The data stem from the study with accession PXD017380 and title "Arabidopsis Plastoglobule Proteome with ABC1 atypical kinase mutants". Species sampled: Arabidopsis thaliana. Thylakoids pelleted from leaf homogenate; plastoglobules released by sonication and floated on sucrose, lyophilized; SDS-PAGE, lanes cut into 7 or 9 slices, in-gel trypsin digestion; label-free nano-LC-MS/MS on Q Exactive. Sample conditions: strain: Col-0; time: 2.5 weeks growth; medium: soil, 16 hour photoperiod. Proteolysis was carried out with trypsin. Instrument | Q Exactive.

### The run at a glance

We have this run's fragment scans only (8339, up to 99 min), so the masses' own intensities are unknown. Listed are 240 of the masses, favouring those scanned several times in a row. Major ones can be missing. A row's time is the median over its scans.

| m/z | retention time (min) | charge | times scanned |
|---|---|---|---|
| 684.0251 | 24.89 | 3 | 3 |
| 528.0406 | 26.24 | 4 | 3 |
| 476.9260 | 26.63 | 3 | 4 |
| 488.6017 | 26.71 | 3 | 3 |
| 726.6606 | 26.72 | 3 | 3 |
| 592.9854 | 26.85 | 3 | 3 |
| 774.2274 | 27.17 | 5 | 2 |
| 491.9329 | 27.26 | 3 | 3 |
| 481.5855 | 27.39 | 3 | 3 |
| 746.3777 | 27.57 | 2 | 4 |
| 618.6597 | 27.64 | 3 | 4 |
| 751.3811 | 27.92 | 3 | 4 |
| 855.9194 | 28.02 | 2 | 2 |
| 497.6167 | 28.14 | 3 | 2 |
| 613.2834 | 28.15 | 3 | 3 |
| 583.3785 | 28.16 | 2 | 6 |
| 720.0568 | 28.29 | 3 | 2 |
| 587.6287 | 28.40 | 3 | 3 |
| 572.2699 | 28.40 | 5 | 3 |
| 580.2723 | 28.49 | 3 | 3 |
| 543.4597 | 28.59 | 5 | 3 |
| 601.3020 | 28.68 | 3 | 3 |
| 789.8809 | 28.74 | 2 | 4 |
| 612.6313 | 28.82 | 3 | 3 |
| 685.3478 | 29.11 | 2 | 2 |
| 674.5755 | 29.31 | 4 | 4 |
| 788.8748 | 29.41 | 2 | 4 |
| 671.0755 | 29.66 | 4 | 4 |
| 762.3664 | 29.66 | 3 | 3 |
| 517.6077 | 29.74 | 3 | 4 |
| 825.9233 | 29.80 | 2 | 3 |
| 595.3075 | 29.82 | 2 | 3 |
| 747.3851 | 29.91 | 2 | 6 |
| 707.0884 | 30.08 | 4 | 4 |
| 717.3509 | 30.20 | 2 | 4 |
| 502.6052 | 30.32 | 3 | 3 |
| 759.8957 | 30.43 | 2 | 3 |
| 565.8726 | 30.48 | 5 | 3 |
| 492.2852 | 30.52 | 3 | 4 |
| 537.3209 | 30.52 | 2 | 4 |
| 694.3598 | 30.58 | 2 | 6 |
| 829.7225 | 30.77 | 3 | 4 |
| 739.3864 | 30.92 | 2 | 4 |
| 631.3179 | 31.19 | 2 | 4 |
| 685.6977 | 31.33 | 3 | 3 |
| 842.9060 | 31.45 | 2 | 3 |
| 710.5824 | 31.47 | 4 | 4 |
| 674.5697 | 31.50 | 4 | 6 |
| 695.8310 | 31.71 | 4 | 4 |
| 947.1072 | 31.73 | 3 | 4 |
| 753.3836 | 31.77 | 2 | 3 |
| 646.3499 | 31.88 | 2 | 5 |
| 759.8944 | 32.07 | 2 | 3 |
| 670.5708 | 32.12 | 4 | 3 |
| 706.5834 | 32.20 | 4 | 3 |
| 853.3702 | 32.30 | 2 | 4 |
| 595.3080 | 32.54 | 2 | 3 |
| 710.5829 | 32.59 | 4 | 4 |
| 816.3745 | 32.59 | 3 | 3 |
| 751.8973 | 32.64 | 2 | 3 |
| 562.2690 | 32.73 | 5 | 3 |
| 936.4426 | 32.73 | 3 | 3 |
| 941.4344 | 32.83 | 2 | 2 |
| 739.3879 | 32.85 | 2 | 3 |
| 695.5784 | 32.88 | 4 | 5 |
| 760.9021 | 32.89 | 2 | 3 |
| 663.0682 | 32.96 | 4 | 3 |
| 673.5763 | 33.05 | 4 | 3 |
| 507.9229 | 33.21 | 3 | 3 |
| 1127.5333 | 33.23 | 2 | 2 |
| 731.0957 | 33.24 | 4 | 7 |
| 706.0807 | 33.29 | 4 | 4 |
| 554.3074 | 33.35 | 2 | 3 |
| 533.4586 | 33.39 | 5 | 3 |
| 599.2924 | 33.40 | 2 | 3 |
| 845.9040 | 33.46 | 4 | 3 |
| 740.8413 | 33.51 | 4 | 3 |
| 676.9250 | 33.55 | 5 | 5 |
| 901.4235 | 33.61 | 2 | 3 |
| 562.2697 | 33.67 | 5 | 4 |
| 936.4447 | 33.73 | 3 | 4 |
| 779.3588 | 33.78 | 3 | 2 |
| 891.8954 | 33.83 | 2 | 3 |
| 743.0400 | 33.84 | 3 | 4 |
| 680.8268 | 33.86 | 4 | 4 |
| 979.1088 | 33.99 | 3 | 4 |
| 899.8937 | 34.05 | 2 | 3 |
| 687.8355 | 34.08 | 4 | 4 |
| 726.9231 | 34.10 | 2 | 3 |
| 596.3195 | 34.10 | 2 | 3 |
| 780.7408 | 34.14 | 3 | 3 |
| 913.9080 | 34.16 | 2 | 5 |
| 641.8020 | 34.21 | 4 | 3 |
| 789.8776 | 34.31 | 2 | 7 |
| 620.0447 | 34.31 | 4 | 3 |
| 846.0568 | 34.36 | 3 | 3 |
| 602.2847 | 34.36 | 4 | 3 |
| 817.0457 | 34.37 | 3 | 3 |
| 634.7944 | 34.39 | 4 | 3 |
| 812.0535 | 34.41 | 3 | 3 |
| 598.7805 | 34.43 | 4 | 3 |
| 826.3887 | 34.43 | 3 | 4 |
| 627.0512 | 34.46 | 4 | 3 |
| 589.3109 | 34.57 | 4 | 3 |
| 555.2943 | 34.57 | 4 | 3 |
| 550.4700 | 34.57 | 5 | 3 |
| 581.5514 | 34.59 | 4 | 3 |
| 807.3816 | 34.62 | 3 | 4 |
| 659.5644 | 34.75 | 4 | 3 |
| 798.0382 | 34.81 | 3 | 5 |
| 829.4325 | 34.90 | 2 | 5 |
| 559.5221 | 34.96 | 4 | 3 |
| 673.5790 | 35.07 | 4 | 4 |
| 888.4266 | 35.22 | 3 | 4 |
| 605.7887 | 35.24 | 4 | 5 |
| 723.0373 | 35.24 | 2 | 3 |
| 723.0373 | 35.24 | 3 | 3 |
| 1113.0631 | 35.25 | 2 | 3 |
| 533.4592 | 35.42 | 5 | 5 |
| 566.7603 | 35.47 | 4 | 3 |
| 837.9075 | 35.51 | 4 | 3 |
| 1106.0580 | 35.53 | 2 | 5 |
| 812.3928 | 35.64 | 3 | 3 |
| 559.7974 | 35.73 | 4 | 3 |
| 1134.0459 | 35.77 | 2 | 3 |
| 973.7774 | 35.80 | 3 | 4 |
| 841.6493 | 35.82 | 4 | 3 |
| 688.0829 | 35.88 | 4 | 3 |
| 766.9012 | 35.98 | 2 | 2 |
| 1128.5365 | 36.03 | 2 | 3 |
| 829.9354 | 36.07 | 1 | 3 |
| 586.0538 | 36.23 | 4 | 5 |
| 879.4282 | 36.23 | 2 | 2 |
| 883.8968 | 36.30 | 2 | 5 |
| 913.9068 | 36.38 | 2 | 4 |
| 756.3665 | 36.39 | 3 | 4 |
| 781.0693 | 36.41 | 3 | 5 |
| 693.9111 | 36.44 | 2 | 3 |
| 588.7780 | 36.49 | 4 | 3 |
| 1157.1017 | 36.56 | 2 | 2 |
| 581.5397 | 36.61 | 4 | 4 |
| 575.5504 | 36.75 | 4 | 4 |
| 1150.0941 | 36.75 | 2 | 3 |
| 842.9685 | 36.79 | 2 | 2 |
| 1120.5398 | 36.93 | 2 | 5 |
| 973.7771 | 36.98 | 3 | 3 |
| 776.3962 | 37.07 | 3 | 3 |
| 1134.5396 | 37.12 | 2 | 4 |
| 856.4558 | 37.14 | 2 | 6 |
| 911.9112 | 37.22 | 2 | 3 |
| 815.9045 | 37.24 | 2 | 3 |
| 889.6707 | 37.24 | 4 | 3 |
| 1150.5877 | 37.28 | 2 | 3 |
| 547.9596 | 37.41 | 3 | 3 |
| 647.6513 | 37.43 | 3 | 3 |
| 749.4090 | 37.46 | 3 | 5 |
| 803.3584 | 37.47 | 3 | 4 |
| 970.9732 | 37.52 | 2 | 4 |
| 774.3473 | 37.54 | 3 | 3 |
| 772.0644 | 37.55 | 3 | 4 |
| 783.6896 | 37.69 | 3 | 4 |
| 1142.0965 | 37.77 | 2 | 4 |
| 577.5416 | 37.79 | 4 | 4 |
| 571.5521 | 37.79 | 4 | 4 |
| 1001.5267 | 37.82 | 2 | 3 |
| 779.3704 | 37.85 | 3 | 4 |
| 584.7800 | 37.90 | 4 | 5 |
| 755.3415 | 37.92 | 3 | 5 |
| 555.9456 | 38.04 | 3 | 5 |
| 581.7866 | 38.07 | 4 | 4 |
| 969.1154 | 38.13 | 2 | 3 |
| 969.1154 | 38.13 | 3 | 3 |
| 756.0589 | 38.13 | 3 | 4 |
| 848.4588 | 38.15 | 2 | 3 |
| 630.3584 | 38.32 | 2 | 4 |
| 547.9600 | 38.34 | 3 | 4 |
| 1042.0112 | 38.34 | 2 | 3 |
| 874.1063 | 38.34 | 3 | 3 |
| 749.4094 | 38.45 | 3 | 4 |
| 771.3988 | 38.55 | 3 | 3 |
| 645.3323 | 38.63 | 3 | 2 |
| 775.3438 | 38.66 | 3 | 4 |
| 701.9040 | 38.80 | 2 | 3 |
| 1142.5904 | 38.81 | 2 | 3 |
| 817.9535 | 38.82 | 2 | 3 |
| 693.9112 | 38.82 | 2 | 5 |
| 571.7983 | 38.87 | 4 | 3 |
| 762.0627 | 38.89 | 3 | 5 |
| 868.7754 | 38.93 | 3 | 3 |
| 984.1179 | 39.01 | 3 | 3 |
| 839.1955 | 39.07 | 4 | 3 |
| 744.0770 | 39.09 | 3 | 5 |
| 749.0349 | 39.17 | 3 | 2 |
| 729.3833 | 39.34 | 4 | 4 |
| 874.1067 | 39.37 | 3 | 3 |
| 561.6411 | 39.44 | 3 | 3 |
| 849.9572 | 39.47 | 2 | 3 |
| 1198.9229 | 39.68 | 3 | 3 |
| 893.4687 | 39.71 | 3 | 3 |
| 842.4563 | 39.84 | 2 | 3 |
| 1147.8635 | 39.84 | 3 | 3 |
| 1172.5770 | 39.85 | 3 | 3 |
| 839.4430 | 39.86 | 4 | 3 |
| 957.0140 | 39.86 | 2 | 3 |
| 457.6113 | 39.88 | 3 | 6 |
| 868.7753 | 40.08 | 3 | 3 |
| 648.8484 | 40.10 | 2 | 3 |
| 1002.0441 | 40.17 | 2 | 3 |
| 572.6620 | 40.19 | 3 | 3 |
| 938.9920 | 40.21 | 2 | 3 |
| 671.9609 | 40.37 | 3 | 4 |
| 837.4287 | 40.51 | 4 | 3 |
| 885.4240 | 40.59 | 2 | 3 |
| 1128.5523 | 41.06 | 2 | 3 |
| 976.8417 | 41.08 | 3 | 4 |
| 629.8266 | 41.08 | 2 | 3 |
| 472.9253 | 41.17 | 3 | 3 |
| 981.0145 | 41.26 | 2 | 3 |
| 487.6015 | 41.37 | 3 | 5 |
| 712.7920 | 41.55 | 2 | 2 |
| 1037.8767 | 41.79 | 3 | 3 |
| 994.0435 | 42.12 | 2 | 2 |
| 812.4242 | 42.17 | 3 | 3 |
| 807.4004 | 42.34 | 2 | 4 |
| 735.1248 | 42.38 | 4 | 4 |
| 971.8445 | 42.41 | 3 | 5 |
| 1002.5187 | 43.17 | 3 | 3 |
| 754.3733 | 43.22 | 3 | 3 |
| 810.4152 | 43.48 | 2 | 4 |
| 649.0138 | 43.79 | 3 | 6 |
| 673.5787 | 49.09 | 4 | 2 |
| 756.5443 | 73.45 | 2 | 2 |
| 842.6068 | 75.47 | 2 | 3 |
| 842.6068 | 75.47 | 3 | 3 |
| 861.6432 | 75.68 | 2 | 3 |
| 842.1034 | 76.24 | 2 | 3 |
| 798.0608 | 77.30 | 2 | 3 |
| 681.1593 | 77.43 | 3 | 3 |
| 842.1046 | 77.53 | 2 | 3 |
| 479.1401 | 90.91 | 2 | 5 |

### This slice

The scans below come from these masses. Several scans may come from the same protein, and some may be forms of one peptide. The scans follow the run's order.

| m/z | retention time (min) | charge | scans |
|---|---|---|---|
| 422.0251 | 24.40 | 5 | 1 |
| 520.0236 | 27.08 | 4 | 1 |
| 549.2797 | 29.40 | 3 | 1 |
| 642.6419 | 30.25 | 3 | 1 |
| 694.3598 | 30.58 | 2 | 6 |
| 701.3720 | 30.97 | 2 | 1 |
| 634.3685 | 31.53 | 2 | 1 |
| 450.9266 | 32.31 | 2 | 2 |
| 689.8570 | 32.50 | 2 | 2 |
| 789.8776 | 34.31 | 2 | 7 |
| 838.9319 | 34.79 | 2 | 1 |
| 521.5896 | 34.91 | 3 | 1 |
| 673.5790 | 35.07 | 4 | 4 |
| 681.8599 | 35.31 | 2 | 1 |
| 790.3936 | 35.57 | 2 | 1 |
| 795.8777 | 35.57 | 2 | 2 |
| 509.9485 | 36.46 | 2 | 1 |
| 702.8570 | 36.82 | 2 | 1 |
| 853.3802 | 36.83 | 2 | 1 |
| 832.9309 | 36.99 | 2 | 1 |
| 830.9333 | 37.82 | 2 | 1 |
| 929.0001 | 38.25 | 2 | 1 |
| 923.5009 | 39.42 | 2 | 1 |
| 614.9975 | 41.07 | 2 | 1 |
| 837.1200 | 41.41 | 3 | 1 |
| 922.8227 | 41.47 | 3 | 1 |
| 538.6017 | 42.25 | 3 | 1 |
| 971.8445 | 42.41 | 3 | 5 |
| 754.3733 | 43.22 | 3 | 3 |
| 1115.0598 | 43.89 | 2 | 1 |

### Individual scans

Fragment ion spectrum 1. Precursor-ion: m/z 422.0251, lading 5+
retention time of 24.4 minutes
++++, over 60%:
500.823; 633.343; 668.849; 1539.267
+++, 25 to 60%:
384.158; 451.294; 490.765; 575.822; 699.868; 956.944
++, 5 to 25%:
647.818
Peptide candidates:
1. EGQSVGVIADGIDKNGK[+57.0215]PHK: speculative, 15%
2. EGQSVGVIADGIDK[+57.0215]NGKPHK: speculative, 15%
3. EGQSVGVIADGIDKNGKPH[+57.0215]K: speculative, 10%
4. another sequence or form: tentative, 60%
Too few site-determining ions to place the modification firmly.
Source protein: Ferredoxin--NADP reductase, leaf isozyme 2, chloroplastic (LFNR2, Q8W493), if the peptide is right
What each peak is, taking the likeliest candidate:
490.765 y8^2
575.822 y10^2
633.343 y11^2
668.849 y12^2
384.158 b4-H2O

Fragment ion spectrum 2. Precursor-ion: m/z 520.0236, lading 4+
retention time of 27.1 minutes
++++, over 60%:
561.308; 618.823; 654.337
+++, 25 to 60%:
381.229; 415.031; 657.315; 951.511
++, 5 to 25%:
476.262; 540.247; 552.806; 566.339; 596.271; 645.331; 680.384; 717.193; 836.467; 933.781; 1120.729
Peptide candidates:
1. EGQSVGVIADGIDK[+27.9949]NGKPHK: tentative, 40%
2. another sequence or form: tentative, 60%
Source protein: Ferredoxin--NADP reductase, leaf isozyme 2, chloroplastic (LFNR2, Q8W493), if the peptide is right
What each peak is:
381.229 y3
566.339 y5
680.384 y6
836.467 y7
951.511 y8
476.262 y8^2
561.308 y10^2
618.823 y11^2
654.337 y12^2
657.315 b7
645.331 y12-H2O^2
540.247 b6-H2O

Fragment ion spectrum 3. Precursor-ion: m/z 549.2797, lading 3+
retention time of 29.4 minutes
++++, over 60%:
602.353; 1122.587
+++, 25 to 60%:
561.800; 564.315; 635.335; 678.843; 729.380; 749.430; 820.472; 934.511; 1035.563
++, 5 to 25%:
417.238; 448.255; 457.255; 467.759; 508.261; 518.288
Peptide candidates: unidentified

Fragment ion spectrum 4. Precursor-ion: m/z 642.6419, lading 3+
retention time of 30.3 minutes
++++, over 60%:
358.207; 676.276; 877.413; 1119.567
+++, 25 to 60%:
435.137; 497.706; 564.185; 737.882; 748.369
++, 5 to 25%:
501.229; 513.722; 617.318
Peptide candidates:
1. QC[+57.0215]YELLNKEENFPNK: good, 90%
Source protein: Uncharacterized methyltransferase At1g78140, chloroplastic (At1g78140, Q8LBV4)
What each peak is:
358.207 y3
748.369 y6
877.413 y7
737.882 y12^2
435.137 b3-NH3
564.185 b4-NH3
676.276 b5-H2O
501.229 internal-NKEE

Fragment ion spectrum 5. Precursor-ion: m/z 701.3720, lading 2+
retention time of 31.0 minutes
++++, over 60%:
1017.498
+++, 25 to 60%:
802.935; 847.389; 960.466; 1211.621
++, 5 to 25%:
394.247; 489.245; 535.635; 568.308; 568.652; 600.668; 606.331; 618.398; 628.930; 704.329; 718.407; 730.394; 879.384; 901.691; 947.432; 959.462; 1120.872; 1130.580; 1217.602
Peptide candidates:
1. LASIGLE[+14.0157]NTEANR: good, 90%
Source protein: Fructose-bisphosphate aldolase 1, chloroplastic (FBA1, Q9SJU4)
What each peak is:
489.245 y4
704.329 y6
847.389 y7
960.466 y8
1017.498 y9
1130.580 y10
1217.602 y11

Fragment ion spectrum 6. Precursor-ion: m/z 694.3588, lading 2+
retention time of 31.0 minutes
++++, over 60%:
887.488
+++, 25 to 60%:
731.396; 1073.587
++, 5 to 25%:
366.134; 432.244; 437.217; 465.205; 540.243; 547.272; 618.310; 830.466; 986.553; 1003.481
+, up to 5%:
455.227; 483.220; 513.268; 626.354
Peptide candidates:
1. EGQSVGVIADGIDK: firm, 99%
Source protein: Ferredoxin--NADP reductase, leaf isozyme 2, chloroplastic (LFNR2, Q8W493)
What each peak is:
432.244 y4
547.272 y5
618.310 y6
731.396 y7
830.466 y8
887.488 y9
986.553 y10
1073.587 y11
483.220 b5-H2O
540.243 b6-H2O

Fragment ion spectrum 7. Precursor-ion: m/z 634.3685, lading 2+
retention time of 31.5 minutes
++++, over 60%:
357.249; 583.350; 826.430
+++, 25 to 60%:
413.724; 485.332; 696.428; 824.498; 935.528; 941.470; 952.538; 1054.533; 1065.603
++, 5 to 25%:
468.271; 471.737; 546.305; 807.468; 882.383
Peptide candidates:
1. TTLQQLPEPIK: firm, 99%
Source protein: Probable plastid-lipid-associated protein 9, chloroplastic (PAP9, Q9M2P7)
What each peak is:
357.249 y3
583.350 y5
696.428 y6
824.498 y7
952.538 y8
807.468 y7-NH3
935.528 y8-NH3
468.271 y8-NH3^2

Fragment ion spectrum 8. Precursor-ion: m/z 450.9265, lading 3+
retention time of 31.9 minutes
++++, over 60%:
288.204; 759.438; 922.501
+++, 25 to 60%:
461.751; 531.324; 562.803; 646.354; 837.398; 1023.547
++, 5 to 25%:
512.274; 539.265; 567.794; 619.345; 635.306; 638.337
Peptide candidates:
1. LLTTYLDKDLR: tentative, 50%
2. LLTTYLDKDIR: tentative, 50%
The I/L forms fit the peaks equally well.
Source protein: Probable plastid-lipid-associated protein 1, chloroplastic (PAP1, O81439) (or a close relative)
What each peak is, taking the likeliest candidate:
288.204 y2
531.324 y4
646.354 y5
759.438 y6
922.501 y7
461.751 y7^2
1023.547 y8
512.274 y8^2
562.803 y9^2
619.345 y10^2

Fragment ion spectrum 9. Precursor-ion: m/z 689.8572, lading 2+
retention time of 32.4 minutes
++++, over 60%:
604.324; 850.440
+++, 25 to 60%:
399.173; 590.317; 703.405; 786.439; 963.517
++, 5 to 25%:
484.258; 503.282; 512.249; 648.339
Peptide candidates:
1. NGPFIM[+15.9949]LSATKPS: firm, 99%
Source protein: Uncharacterized methyltransferase At1g78140, chloroplastic (At1g78140, Q8LBV4)
What each peak is:
503.282 y5
590.317 y6
703.405 y7
850.440 y8
963.517 y9
604.324 y11^2
786.439 y8-CH4SO
399.173 b4-NH3
512.249 b5-NH3

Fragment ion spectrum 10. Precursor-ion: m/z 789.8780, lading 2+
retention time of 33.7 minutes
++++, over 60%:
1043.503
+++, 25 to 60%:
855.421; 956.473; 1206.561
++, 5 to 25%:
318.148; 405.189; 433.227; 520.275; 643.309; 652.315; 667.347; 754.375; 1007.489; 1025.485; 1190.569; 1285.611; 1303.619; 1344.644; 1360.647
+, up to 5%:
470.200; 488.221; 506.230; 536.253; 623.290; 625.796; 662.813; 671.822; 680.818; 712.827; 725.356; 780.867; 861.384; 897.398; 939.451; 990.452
Peptide candidates:
1. FAGP[+15.9949]FSTTSFSTNAK: fair, 75%
2. another sequence or form: speculative, 25%
Source protein: Probable plastid-lipid-associated protein 1, chloroplastic (PAP1, O81439), if the peptide is right
What each peak is:
520.275 y5
667.347 y6
754.375 y7
855.421 y8
956.473 y9
1043.503 y10
1190.569 y11
1303.619 y12
652.315 y12^2
1360.647 y13
680.818 y13^2
536.253 b5
623.290 b6
939.451 y9-NH3
1025.485 y10-H2O
1285.611 y12-H2O
643.309 y12-H2O^2
671.822 y13-H2O^2
780.867 precursor-H2O^2
318.148 internal-GP[+15.9949]F

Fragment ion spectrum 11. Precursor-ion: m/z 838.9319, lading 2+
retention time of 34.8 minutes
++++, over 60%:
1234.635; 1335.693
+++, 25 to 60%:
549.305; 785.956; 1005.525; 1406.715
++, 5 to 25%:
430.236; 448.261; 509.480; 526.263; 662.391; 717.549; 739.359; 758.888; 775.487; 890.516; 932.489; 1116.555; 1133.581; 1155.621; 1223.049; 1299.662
Peptide candidates:
1. AAQATTQDDLLTW[+15.9949]VK: fair, 75%
2. another sequence or form: speculative, 25%
Source protein: Probable lactoylglutathione lyase, chloroplastic (At1g67280, Q8W593), if the peptide is right
What each peak is:
448.261 y3
549.305 y4
662.391 y5
890.516 y7
1005.525 y8
1133.581 y9
1234.635 y10
1335.693 y11
1406.715 y12
1116.555 y9-NH3
758.888 y13-H2O^2
526.263 b6-H2O

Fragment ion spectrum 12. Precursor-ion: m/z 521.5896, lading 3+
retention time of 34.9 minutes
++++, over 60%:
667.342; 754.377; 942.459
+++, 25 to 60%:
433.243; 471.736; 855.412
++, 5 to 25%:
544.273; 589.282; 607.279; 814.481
Peptide candidates:
1. FAGPFSTTSFSTNAK: good, 90%
Source protein: Probable plastid-lipid-associated protein 1, chloroplastic (PAP1, O81439)
What each peak is:
433.243 y4
667.342 y6
754.377 y7
855.412 y8
607.279 b6
589.282 b6-H2O

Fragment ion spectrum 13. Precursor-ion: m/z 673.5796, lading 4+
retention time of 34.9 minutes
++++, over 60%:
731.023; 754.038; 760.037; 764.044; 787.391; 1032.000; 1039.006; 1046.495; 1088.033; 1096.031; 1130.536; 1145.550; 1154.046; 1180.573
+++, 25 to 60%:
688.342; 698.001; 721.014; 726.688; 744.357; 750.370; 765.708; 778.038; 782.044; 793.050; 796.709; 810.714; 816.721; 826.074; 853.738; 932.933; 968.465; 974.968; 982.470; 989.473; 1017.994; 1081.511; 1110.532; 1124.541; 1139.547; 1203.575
Peptide candidates: unidentified

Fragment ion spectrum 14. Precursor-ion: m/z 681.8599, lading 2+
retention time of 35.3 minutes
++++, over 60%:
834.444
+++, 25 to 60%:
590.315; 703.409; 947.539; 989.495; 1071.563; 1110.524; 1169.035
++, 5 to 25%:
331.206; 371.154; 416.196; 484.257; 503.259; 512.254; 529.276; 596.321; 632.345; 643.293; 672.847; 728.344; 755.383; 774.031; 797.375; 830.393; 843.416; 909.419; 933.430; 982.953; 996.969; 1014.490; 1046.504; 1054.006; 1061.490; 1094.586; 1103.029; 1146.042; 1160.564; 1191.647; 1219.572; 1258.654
Against scan 9, the neutral mass is about 15.99 Da lighter. The peaks in common include scan 9's y6 and y7. Moved by the same mass, divided by the ion's charge: scan 9's y8 to 834.444, y9 to 947.539, y11^2 to 596.321.
Peptide candidates:
1. NGPFIMLSATKPS: firm, 99%
Source protein: Uncharacterized methyltransferase At1g78140, chloroplastic (At1g78140, Q8LBV4)
What each peak is:
590.315 y6
703.409 y7
834.444 y8
947.539 y9
1094.586 y10
1191.647 y11
596.321 y11^2
416.196 b4
529.276 b5
512.254 b5-NH3
643.293 b6-NH3
755.383 b7-H2O
843.416 b8-NH3
1014.490 b10-H2O
672.847 precursor-H2O^2

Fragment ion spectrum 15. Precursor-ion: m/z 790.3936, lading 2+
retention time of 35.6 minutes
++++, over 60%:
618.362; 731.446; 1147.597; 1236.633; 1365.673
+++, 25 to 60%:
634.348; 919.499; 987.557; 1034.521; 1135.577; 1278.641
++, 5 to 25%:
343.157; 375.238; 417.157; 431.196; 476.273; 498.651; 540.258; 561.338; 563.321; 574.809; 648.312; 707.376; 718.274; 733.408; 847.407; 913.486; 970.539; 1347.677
Peptide candidates: unidentified

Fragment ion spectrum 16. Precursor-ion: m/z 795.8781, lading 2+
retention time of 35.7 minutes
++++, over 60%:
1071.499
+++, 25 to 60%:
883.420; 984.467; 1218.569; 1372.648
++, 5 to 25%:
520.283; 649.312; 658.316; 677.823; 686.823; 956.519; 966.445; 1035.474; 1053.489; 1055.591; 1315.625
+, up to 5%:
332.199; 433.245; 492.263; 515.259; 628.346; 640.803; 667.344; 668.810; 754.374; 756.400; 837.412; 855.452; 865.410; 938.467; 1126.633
Against scan 12, the neutral mass is about 27.99 Da heavier. The peaks in common include scan 12's y4, y6 and y7. Shifted by that mass: scan 12's y8 to 883.420.
Peptide candidates:
1. FAGPFSTT[+27.9949]SFSTNAK: fair, 75%
2. FAGPFSTTS[+27.9949]FSTNAK: speculative, 10%
Too few site-determining ions to place the modification firmly.
Source protein: Probable plastid-lipid-associated protein 1, chloroplastic (PAP1, O81439)
What each peak is, taking the likeliest candidate:
332.199 y3
433.245 y4
520.283 y5
667.344 y6
754.374 y7
883.420 y8
984.467 y9
1218.569 y11
1315.625 y12
658.316 y12^2
1372.648 y13
686.823 y13^2
1071.499 b10
865.410 y8-H2O
966.445 y9-H2O
1053.489 y10-H2O
649.312 y12-H2O^2
677.823 y13-H2O^2

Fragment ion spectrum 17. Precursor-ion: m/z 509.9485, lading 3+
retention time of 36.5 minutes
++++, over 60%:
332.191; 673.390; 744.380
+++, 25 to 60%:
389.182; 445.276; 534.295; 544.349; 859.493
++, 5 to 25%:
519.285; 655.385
Peptide candidates:
1. SIEIPESVEVLGQK: good, 90%
Source protein: Probable plastid-lipid-associated protein 1, chloroplastic (PAP1, O81439)
What each peak is:
332.191 y3
445.276 y4
544.349 y5
673.390 y6
859.493 y8
655.385 y6-H2O
534.295 y10-H2O^2

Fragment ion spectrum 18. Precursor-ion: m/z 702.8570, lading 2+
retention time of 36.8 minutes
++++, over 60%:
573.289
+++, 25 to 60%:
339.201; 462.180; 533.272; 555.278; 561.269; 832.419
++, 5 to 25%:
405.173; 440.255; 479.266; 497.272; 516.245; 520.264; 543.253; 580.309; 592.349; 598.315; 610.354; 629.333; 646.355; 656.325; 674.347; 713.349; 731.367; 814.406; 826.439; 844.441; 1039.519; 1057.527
Peptide candidates:
1. FEQGVIGTPQLTD: firm, 99%
Source protein: Probable plastid-lipid-associated protein 1, chloroplastic (PAP1, O81439) (or a close relative)
What each peak is:
573.289 y5
844.441 y8
405.173 b3
561.269 b5
674.347 b6
731.367 b7
832.419 b8
1057.527 b10
555.278 y5-H2O
656.325 y6-H2O
826.439 y8-H2O
543.253 b5-H2O
713.349 b7-H2O
814.406 b8-H2O
1039.519 b10-H2O
533.272 a5
646.355 a6
339.201 internal-PQL

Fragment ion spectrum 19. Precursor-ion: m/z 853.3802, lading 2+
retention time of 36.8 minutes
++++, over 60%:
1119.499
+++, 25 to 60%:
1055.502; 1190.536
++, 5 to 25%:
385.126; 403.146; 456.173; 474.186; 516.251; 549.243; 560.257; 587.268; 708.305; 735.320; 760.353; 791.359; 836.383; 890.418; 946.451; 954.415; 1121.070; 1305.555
Peptide candidates:
1. ITADDAPGETWHM[+15.9949]VF: fair, 65%
2. ITADDAPGETWH[+15.9949]MVF: speculative, 15%
3. ITADDAPGETW[+15.9949]HMVF: speculative, 5%
Too few site-determining ions to place the modification firmly.
Source protein: Ferredoxin--NADP reductase, leaf isozyme 2, chloroplastic (LFNR2, Q8W493)
What each peak is, taking the likeliest candidate:
549.243 y4
735.320 y5
836.383 y6
1119.499 y9
560.257 y9^2
1190.536 y10
1305.555 y11
587.268 b6
1055.502 y9-CH4SO
403.146 internal-TADD

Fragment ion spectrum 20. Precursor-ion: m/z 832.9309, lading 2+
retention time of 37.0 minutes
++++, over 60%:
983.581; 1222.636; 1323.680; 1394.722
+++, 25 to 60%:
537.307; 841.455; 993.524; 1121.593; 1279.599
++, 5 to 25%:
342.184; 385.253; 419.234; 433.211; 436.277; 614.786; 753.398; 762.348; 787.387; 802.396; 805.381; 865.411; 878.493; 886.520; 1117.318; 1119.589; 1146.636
Peptide candidates:
1. AAQATTQDDLLTW[+3.9949]VK: good, 85%
2. another sequence or form: speculative, 15%
Source protein: Probable lactoylglutathione lyase, chloroplastic (At1g67280, Q8W593)
What each peak is:
537.307 y4
878.493 y7
993.524 y8
1121.593 y9
1222.636 y10
1323.680 y11
1394.722 y12
342.184 b4
419.234 y3-NH3

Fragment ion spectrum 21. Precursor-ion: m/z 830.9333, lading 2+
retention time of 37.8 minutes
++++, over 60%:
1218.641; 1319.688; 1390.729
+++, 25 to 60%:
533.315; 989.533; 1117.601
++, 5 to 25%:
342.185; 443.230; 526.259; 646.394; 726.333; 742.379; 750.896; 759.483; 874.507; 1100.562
Compared with scan 20, this peptide measures about 4.00 Da lighter. Shifted by that mass: scan 20's y4 to 533.315, y7 to 874.507, y8 to 989.533, y9 to 1117.601, y10 to 1218.641.
Peptide candidates:
1. AAQATTQDDLLTWVK: firm, 99%
Source protein: Probable lactoylglutathione lyase, chloroplastic (At1g67280, Q8W593)
What each peak is:
533.315 y4
646.394 y5
759.483 y6
874.507 y7
989.533 y8
1117.601 y9
1218.641 y10
1319.688 y11
1390.729 y12
443.230 b5
1100.562 y9-NH3
750.896 y13-H2O^2
526.259 b6-H2O

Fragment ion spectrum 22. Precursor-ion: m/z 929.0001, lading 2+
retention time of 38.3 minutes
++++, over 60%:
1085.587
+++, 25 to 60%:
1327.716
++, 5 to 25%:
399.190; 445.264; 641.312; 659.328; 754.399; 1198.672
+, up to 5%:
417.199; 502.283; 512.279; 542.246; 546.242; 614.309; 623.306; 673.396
Peptide candidates:
1. LTDSIEIPESVEVLGQK: good, 90%
Source protein: Probable plastid-lipid-associated protein 1, chloroplastic (PAP1, O81439)
What each peak is:
673.396 y6
1085.587 y10
1198.672 y11
1327.716 y12
417.199 b4
659.328 b6
399.190 b4-H2O
512.279 b5-H2O
641.312 b6-H2O
754.399 b7-H2O
542.246 internal-PESVE

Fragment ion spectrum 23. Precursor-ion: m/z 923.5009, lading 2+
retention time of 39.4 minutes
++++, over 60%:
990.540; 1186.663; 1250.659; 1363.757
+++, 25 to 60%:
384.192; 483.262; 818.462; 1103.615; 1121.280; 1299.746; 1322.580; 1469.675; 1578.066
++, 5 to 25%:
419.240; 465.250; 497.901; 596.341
Peptide candidates:
1. PNATVIM[+15.9949]LATGTGIAPFR: good, 90%
Source protein: Ferredoxin--NADP reductase, leaf isozyme 2, chloroplastic (LFNR2, Q8W493)
What each peak is:
419.240 y3
818.462 y8
990.540 y10
1103.615 y11
1250.659 y12
1363.757 y13
384.192 b4
483.262 b5
596.341 b6
1186.663 y12-CH4SO
1299.746 y13-CH4SO
465.250 b5-H2O

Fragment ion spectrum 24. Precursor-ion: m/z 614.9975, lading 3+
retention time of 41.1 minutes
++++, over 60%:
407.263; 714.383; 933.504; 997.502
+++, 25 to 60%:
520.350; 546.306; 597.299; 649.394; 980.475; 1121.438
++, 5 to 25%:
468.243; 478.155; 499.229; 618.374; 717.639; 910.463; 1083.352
Peptide candidates:
1. FPSTLVSLSNM[+15.9949]EIFIK with an M+1 precursor: good, 90%
Source protein: Probable plastid-lipid-associated protein 9, chloroplastic (PAP9, Q9M2P7)
What each peak is:
407.263 y3
520.350 y4
649.394 y5
910.463 y7
997.502 y8
933.504 y8-CH4SO
980.475 y8-NH3
714.383 b7-H2O

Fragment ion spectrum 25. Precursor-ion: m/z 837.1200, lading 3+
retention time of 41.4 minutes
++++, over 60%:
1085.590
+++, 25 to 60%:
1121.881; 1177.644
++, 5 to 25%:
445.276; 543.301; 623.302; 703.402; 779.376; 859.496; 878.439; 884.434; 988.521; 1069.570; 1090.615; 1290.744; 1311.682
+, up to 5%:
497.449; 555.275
Against scan 22, this peptide measures about 652.35 Da heavier. Shared peaks include that scan's y10. Shifted by that mass: that scan's b4 to 1069.570 (b11 here), b6 to 1311.682 (b13 here).
Peptide candidates:
1. GVIGTPQLTDSIEIPESVEVLGQK: good, 90%
Source protein: Probable plastid-lipid-associated protein 1, chloroplastic (PAP1, O81439)
What each peak is:
445.276 y4
859.496 y8
988.521 y9
1085.590 y10
543.301 y10^2
1069.570 b11
1311.682 b13

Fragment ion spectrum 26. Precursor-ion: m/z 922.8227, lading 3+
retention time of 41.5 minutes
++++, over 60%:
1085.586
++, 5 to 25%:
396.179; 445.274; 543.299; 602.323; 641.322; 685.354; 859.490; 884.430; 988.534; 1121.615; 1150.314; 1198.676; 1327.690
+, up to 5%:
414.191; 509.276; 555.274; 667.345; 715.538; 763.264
Relative to scan 25, the neutral mass is about 257.11 Da heavier. Recurring here: scan 25's y4, y8, y9, y10 and y10^2.
Peptide candidates:
1. EQGVIGTPQLTDSIEIPESVEVLGQK: good, 90%
Source protein: Probable plastid-lipid-associated protein 1, chloroplastic (PAP1, O81439)
What each peak is:
445.274 y4
859.490 y8
988.534 y9
1085.586 y10
543.299 y10^2
1198.676 y11
1327.690 y12
414.191 b4
685.354 b7
509.276 b5-H2O
667.345 b7-H2O
555.274 internal-PQLTD

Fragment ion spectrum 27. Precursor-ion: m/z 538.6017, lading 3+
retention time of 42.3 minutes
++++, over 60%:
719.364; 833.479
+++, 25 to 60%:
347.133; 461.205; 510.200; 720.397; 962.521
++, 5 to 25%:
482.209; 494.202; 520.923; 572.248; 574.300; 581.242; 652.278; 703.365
Peptide candidates:
1. M[+15.9949]AQYAAELW[+31.9898]ELLK: good, 85%
2. another sequence or form: speculative, 15%
Source protein: Ferredoxin--NADP reductase, leaf isozyme 2, chloroplastic (LFNR2, Q8W493)
What each peak is:
720.397 y5
833.479 y6
962.521 y7
347.133 b3
510.200 b4
581.242 b5
652.278 b6
703.365 y5-NH3
482.209 a4
461.205 internal-ELW[+31.9898]

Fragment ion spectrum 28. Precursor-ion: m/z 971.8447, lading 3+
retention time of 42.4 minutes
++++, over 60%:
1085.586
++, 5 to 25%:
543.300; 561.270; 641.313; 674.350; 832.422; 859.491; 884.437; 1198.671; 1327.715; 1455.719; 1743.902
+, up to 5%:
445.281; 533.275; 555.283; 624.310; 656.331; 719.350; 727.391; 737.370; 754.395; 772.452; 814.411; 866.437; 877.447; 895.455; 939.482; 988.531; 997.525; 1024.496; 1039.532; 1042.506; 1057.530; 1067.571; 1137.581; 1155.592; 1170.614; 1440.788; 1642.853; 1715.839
Compared with scan 26, the neutral mass is about 147.07 Da heavier. Shared peaks include that scan's y4, y8, y9, y10, y10^2, y11 and y12. Moved by the same mass: scan 26's b4 to 561.270 (b5 here), b7 to 832.422 (b8 here).
Peptide candidates:
1. FEQGVIGTPQLTDSIEIPESVEVLGQK: firm, 99%
Source protein: Probable plastid-lipid-associated protein 1, chloroplastic (PAP1, O81439)
What each peak is:
445.281 y4
772.452 y7
859.491 y8
988.531 y9
1085.586 y10
543.300 y10^2
1198.671 y11
1327.715 y12
1440.788 y13
1642.853 y15
1743.902 y16
561.270 b5
674.350 b6
832.422 b8
1057.530 b10
1170.614 b11
1715.839 b16
1067.571 y10-H2O
656.331 b6-H2O
814.411 b8-H2O
1039.532 b10-H2O
1455.719 b14-H2O
533.275 a5
641.313 internal-PESVEV

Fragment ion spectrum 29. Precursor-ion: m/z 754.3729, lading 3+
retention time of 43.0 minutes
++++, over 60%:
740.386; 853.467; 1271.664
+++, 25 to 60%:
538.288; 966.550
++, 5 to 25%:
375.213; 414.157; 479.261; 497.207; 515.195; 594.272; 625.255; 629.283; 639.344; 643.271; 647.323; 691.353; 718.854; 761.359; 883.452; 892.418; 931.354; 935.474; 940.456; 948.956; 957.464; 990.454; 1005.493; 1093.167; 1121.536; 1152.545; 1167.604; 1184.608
Peptide candidates:
1. FSLPSDNTQSW[+31.9898]LLTTYLDK: good, 90%
Source protein: Probable plastid-lipid-associated protein 1, chloroplastic (PAP1, O81439)
What each peak is:
538.288 y4
639.344 y5
740.386 y6
853.467 y7
966.550 y8
1184.608 y9
1271.664 y10
957.464 y16^2
761.359 b7
990.454 b9
1167.604 y9-NH3
691.353 y11-H2O^2
948.956 y16-NH3^2
1005.493 y17-NH3^2
629.283 b6-H2O
643.271 internal-PSDNTQ

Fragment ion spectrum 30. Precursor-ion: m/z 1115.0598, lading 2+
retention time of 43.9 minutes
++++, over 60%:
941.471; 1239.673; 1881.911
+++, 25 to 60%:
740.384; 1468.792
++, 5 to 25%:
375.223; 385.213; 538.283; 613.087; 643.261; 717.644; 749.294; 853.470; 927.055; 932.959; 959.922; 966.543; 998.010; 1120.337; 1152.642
Against scan 29, this peptide measures about 31.99 Da lighter. Shared peaks include that scan's y4, y6, y7 and y8. Moved by the same mass, divided by the ion's charge: scan 29's y10 to 1239.673, y16^2 to 941.471.
Peptide candidates:
1. FSLPSDNTQSWLLTTYLDK: firm, 99%
Source protein: Probable plastid-lipid-associated protein 1, chloroplastic (PAP1, O81439)
What each peak is:
375.223 y3
538.283 y4
740.384 y6
853.470 y7
966.543 y8
1152.642 y9
1239.673 y10
1468.792 y12
1881.911 y16
941.471 y16^2
998.010 y17^2
932.959 y16-NH3^2

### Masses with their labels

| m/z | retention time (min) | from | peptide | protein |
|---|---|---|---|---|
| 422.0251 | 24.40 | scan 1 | EGQSVGVIADGIDKNGK[+57.0215]PHK (only a guess) | LFNR2, if the peptide is right |
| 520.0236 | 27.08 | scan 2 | EGQSVGVIADGIDK[+27.9949]NGKPHK (only a guess) | LFNR2, if the peptide is right |
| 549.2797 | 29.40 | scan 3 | no label | - |
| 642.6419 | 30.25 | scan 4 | QC[+57.0215]YELLNKEENFPNK | At1g78140 |
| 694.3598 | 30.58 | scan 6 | EGQSVGVIADGIDK | LFNR2 |
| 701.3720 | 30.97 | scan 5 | LASIGLE[+14.0157]NTEANR | FBA1 |
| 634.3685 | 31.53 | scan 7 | TTLQQLPEPIK | PAP9 |
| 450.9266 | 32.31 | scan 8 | LLTTYLDKDLR (I or L uncertain) | PAP1 (or a close relative) |
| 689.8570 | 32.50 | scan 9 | NGPFIM[+15.9949]LSATKPS | At1g78140 |
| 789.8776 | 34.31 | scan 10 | FAGP[+15.9949]FSTTSFSTNAK (uncertain) | PAP1, if the peptide is right |
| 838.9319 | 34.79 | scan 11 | AAQATTQDDLLTW[+15.9949]VK (uncertain) | At1g67280, if the peptide is right |
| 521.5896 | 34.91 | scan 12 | FAGPFSTTSFSTNAK | PAP1 |
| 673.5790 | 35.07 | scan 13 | no label | - |
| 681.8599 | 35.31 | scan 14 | NGPFIMLSATKPS | At1g78140 |
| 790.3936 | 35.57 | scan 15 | no label | - |
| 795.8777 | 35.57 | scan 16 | FAGPFSTT[+27.9949]SFSTNAK (site uncertain) | PAP1 |
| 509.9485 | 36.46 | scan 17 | SIEIPESVEVLGQK | PAP1 |
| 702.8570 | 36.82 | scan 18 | FEQGVIGTPQLTD | PAP1 (or a close relative) |
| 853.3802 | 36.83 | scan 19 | ITADDAPGETWHM[+15.9949]VF (site uncertain) | LFNR2 |
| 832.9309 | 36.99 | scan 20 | AAQATTQDDLLTW[+3.9949]VK | At1g67280 |
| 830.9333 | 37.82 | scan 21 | AAQATTQDDLLTWVK | At1g67280 |
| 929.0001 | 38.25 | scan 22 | LTDSIEIPESVEVLGQK | PAP1 |
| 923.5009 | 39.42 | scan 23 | PNATVIM[+15.9949]LATGTGIAPFR | LFNR2 |
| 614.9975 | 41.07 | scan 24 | FPSTLVSLSNM[+15.9949]EIFIK with an M+1 precursor | PAP9 |
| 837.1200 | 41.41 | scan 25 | GVIGTPQLTDSIEIPESVEVLGQK | PAP1 |
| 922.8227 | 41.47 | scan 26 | EQGVIGTPQLTDSIEIPESVEVLGQK | PAP1 |
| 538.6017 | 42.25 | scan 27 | M[+15.9949]AQYAAELW[+31.9898]ELLK | LFNR2 |
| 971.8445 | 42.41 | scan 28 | FEQGVIGTPQLTDSIEIPESVEVLGQK | PAP1 |
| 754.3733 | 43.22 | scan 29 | FSLPSDNTQSW[+31.9898]LLTTYLDK | PAP1 |
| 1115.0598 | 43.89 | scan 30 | FSLPSDNTQSWLLTTYLDK | PAP1 |

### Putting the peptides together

- Scans 4, 9 and 14: 2 peptides of Uncharacterized methyltransferase At1g78140, chloroplastic (At1g78140, Q8LBV4). These scans cover residues 221-235 and 343-355 of its 355 residues.
- Scans 6, 19, 23 and 27: 4 peptides of Ferredoxin--NADP reductase, leaf isozyme 2, chloroplastic (LFNR2, Q8W493). These scans cover residues 103-117, 127-140, 216-233 and 306-318 of its 369 residues. Scans 1 and 2 may belong here too.
- Scans 7 and 24: 2 peptides of Probable plastid-lipid-associated protein 9, chloroplastic (PAP9, Q9M2P7). These scans cover residues 154-169 and 235-245 of its 308 residues.
- Scans 8, 12, 16, 17, 18, 22, 25, 26, 28, 29 and 30: 9 peptides of Probable plastid-lipid-associated protein 1, chloroplastic (PAP1, O81439). These scans cover residues 190-204, 217-243 and 275-296 of its 318 residues. 2 of the peptides could also come from a close relative. Scan 10 may belong here too.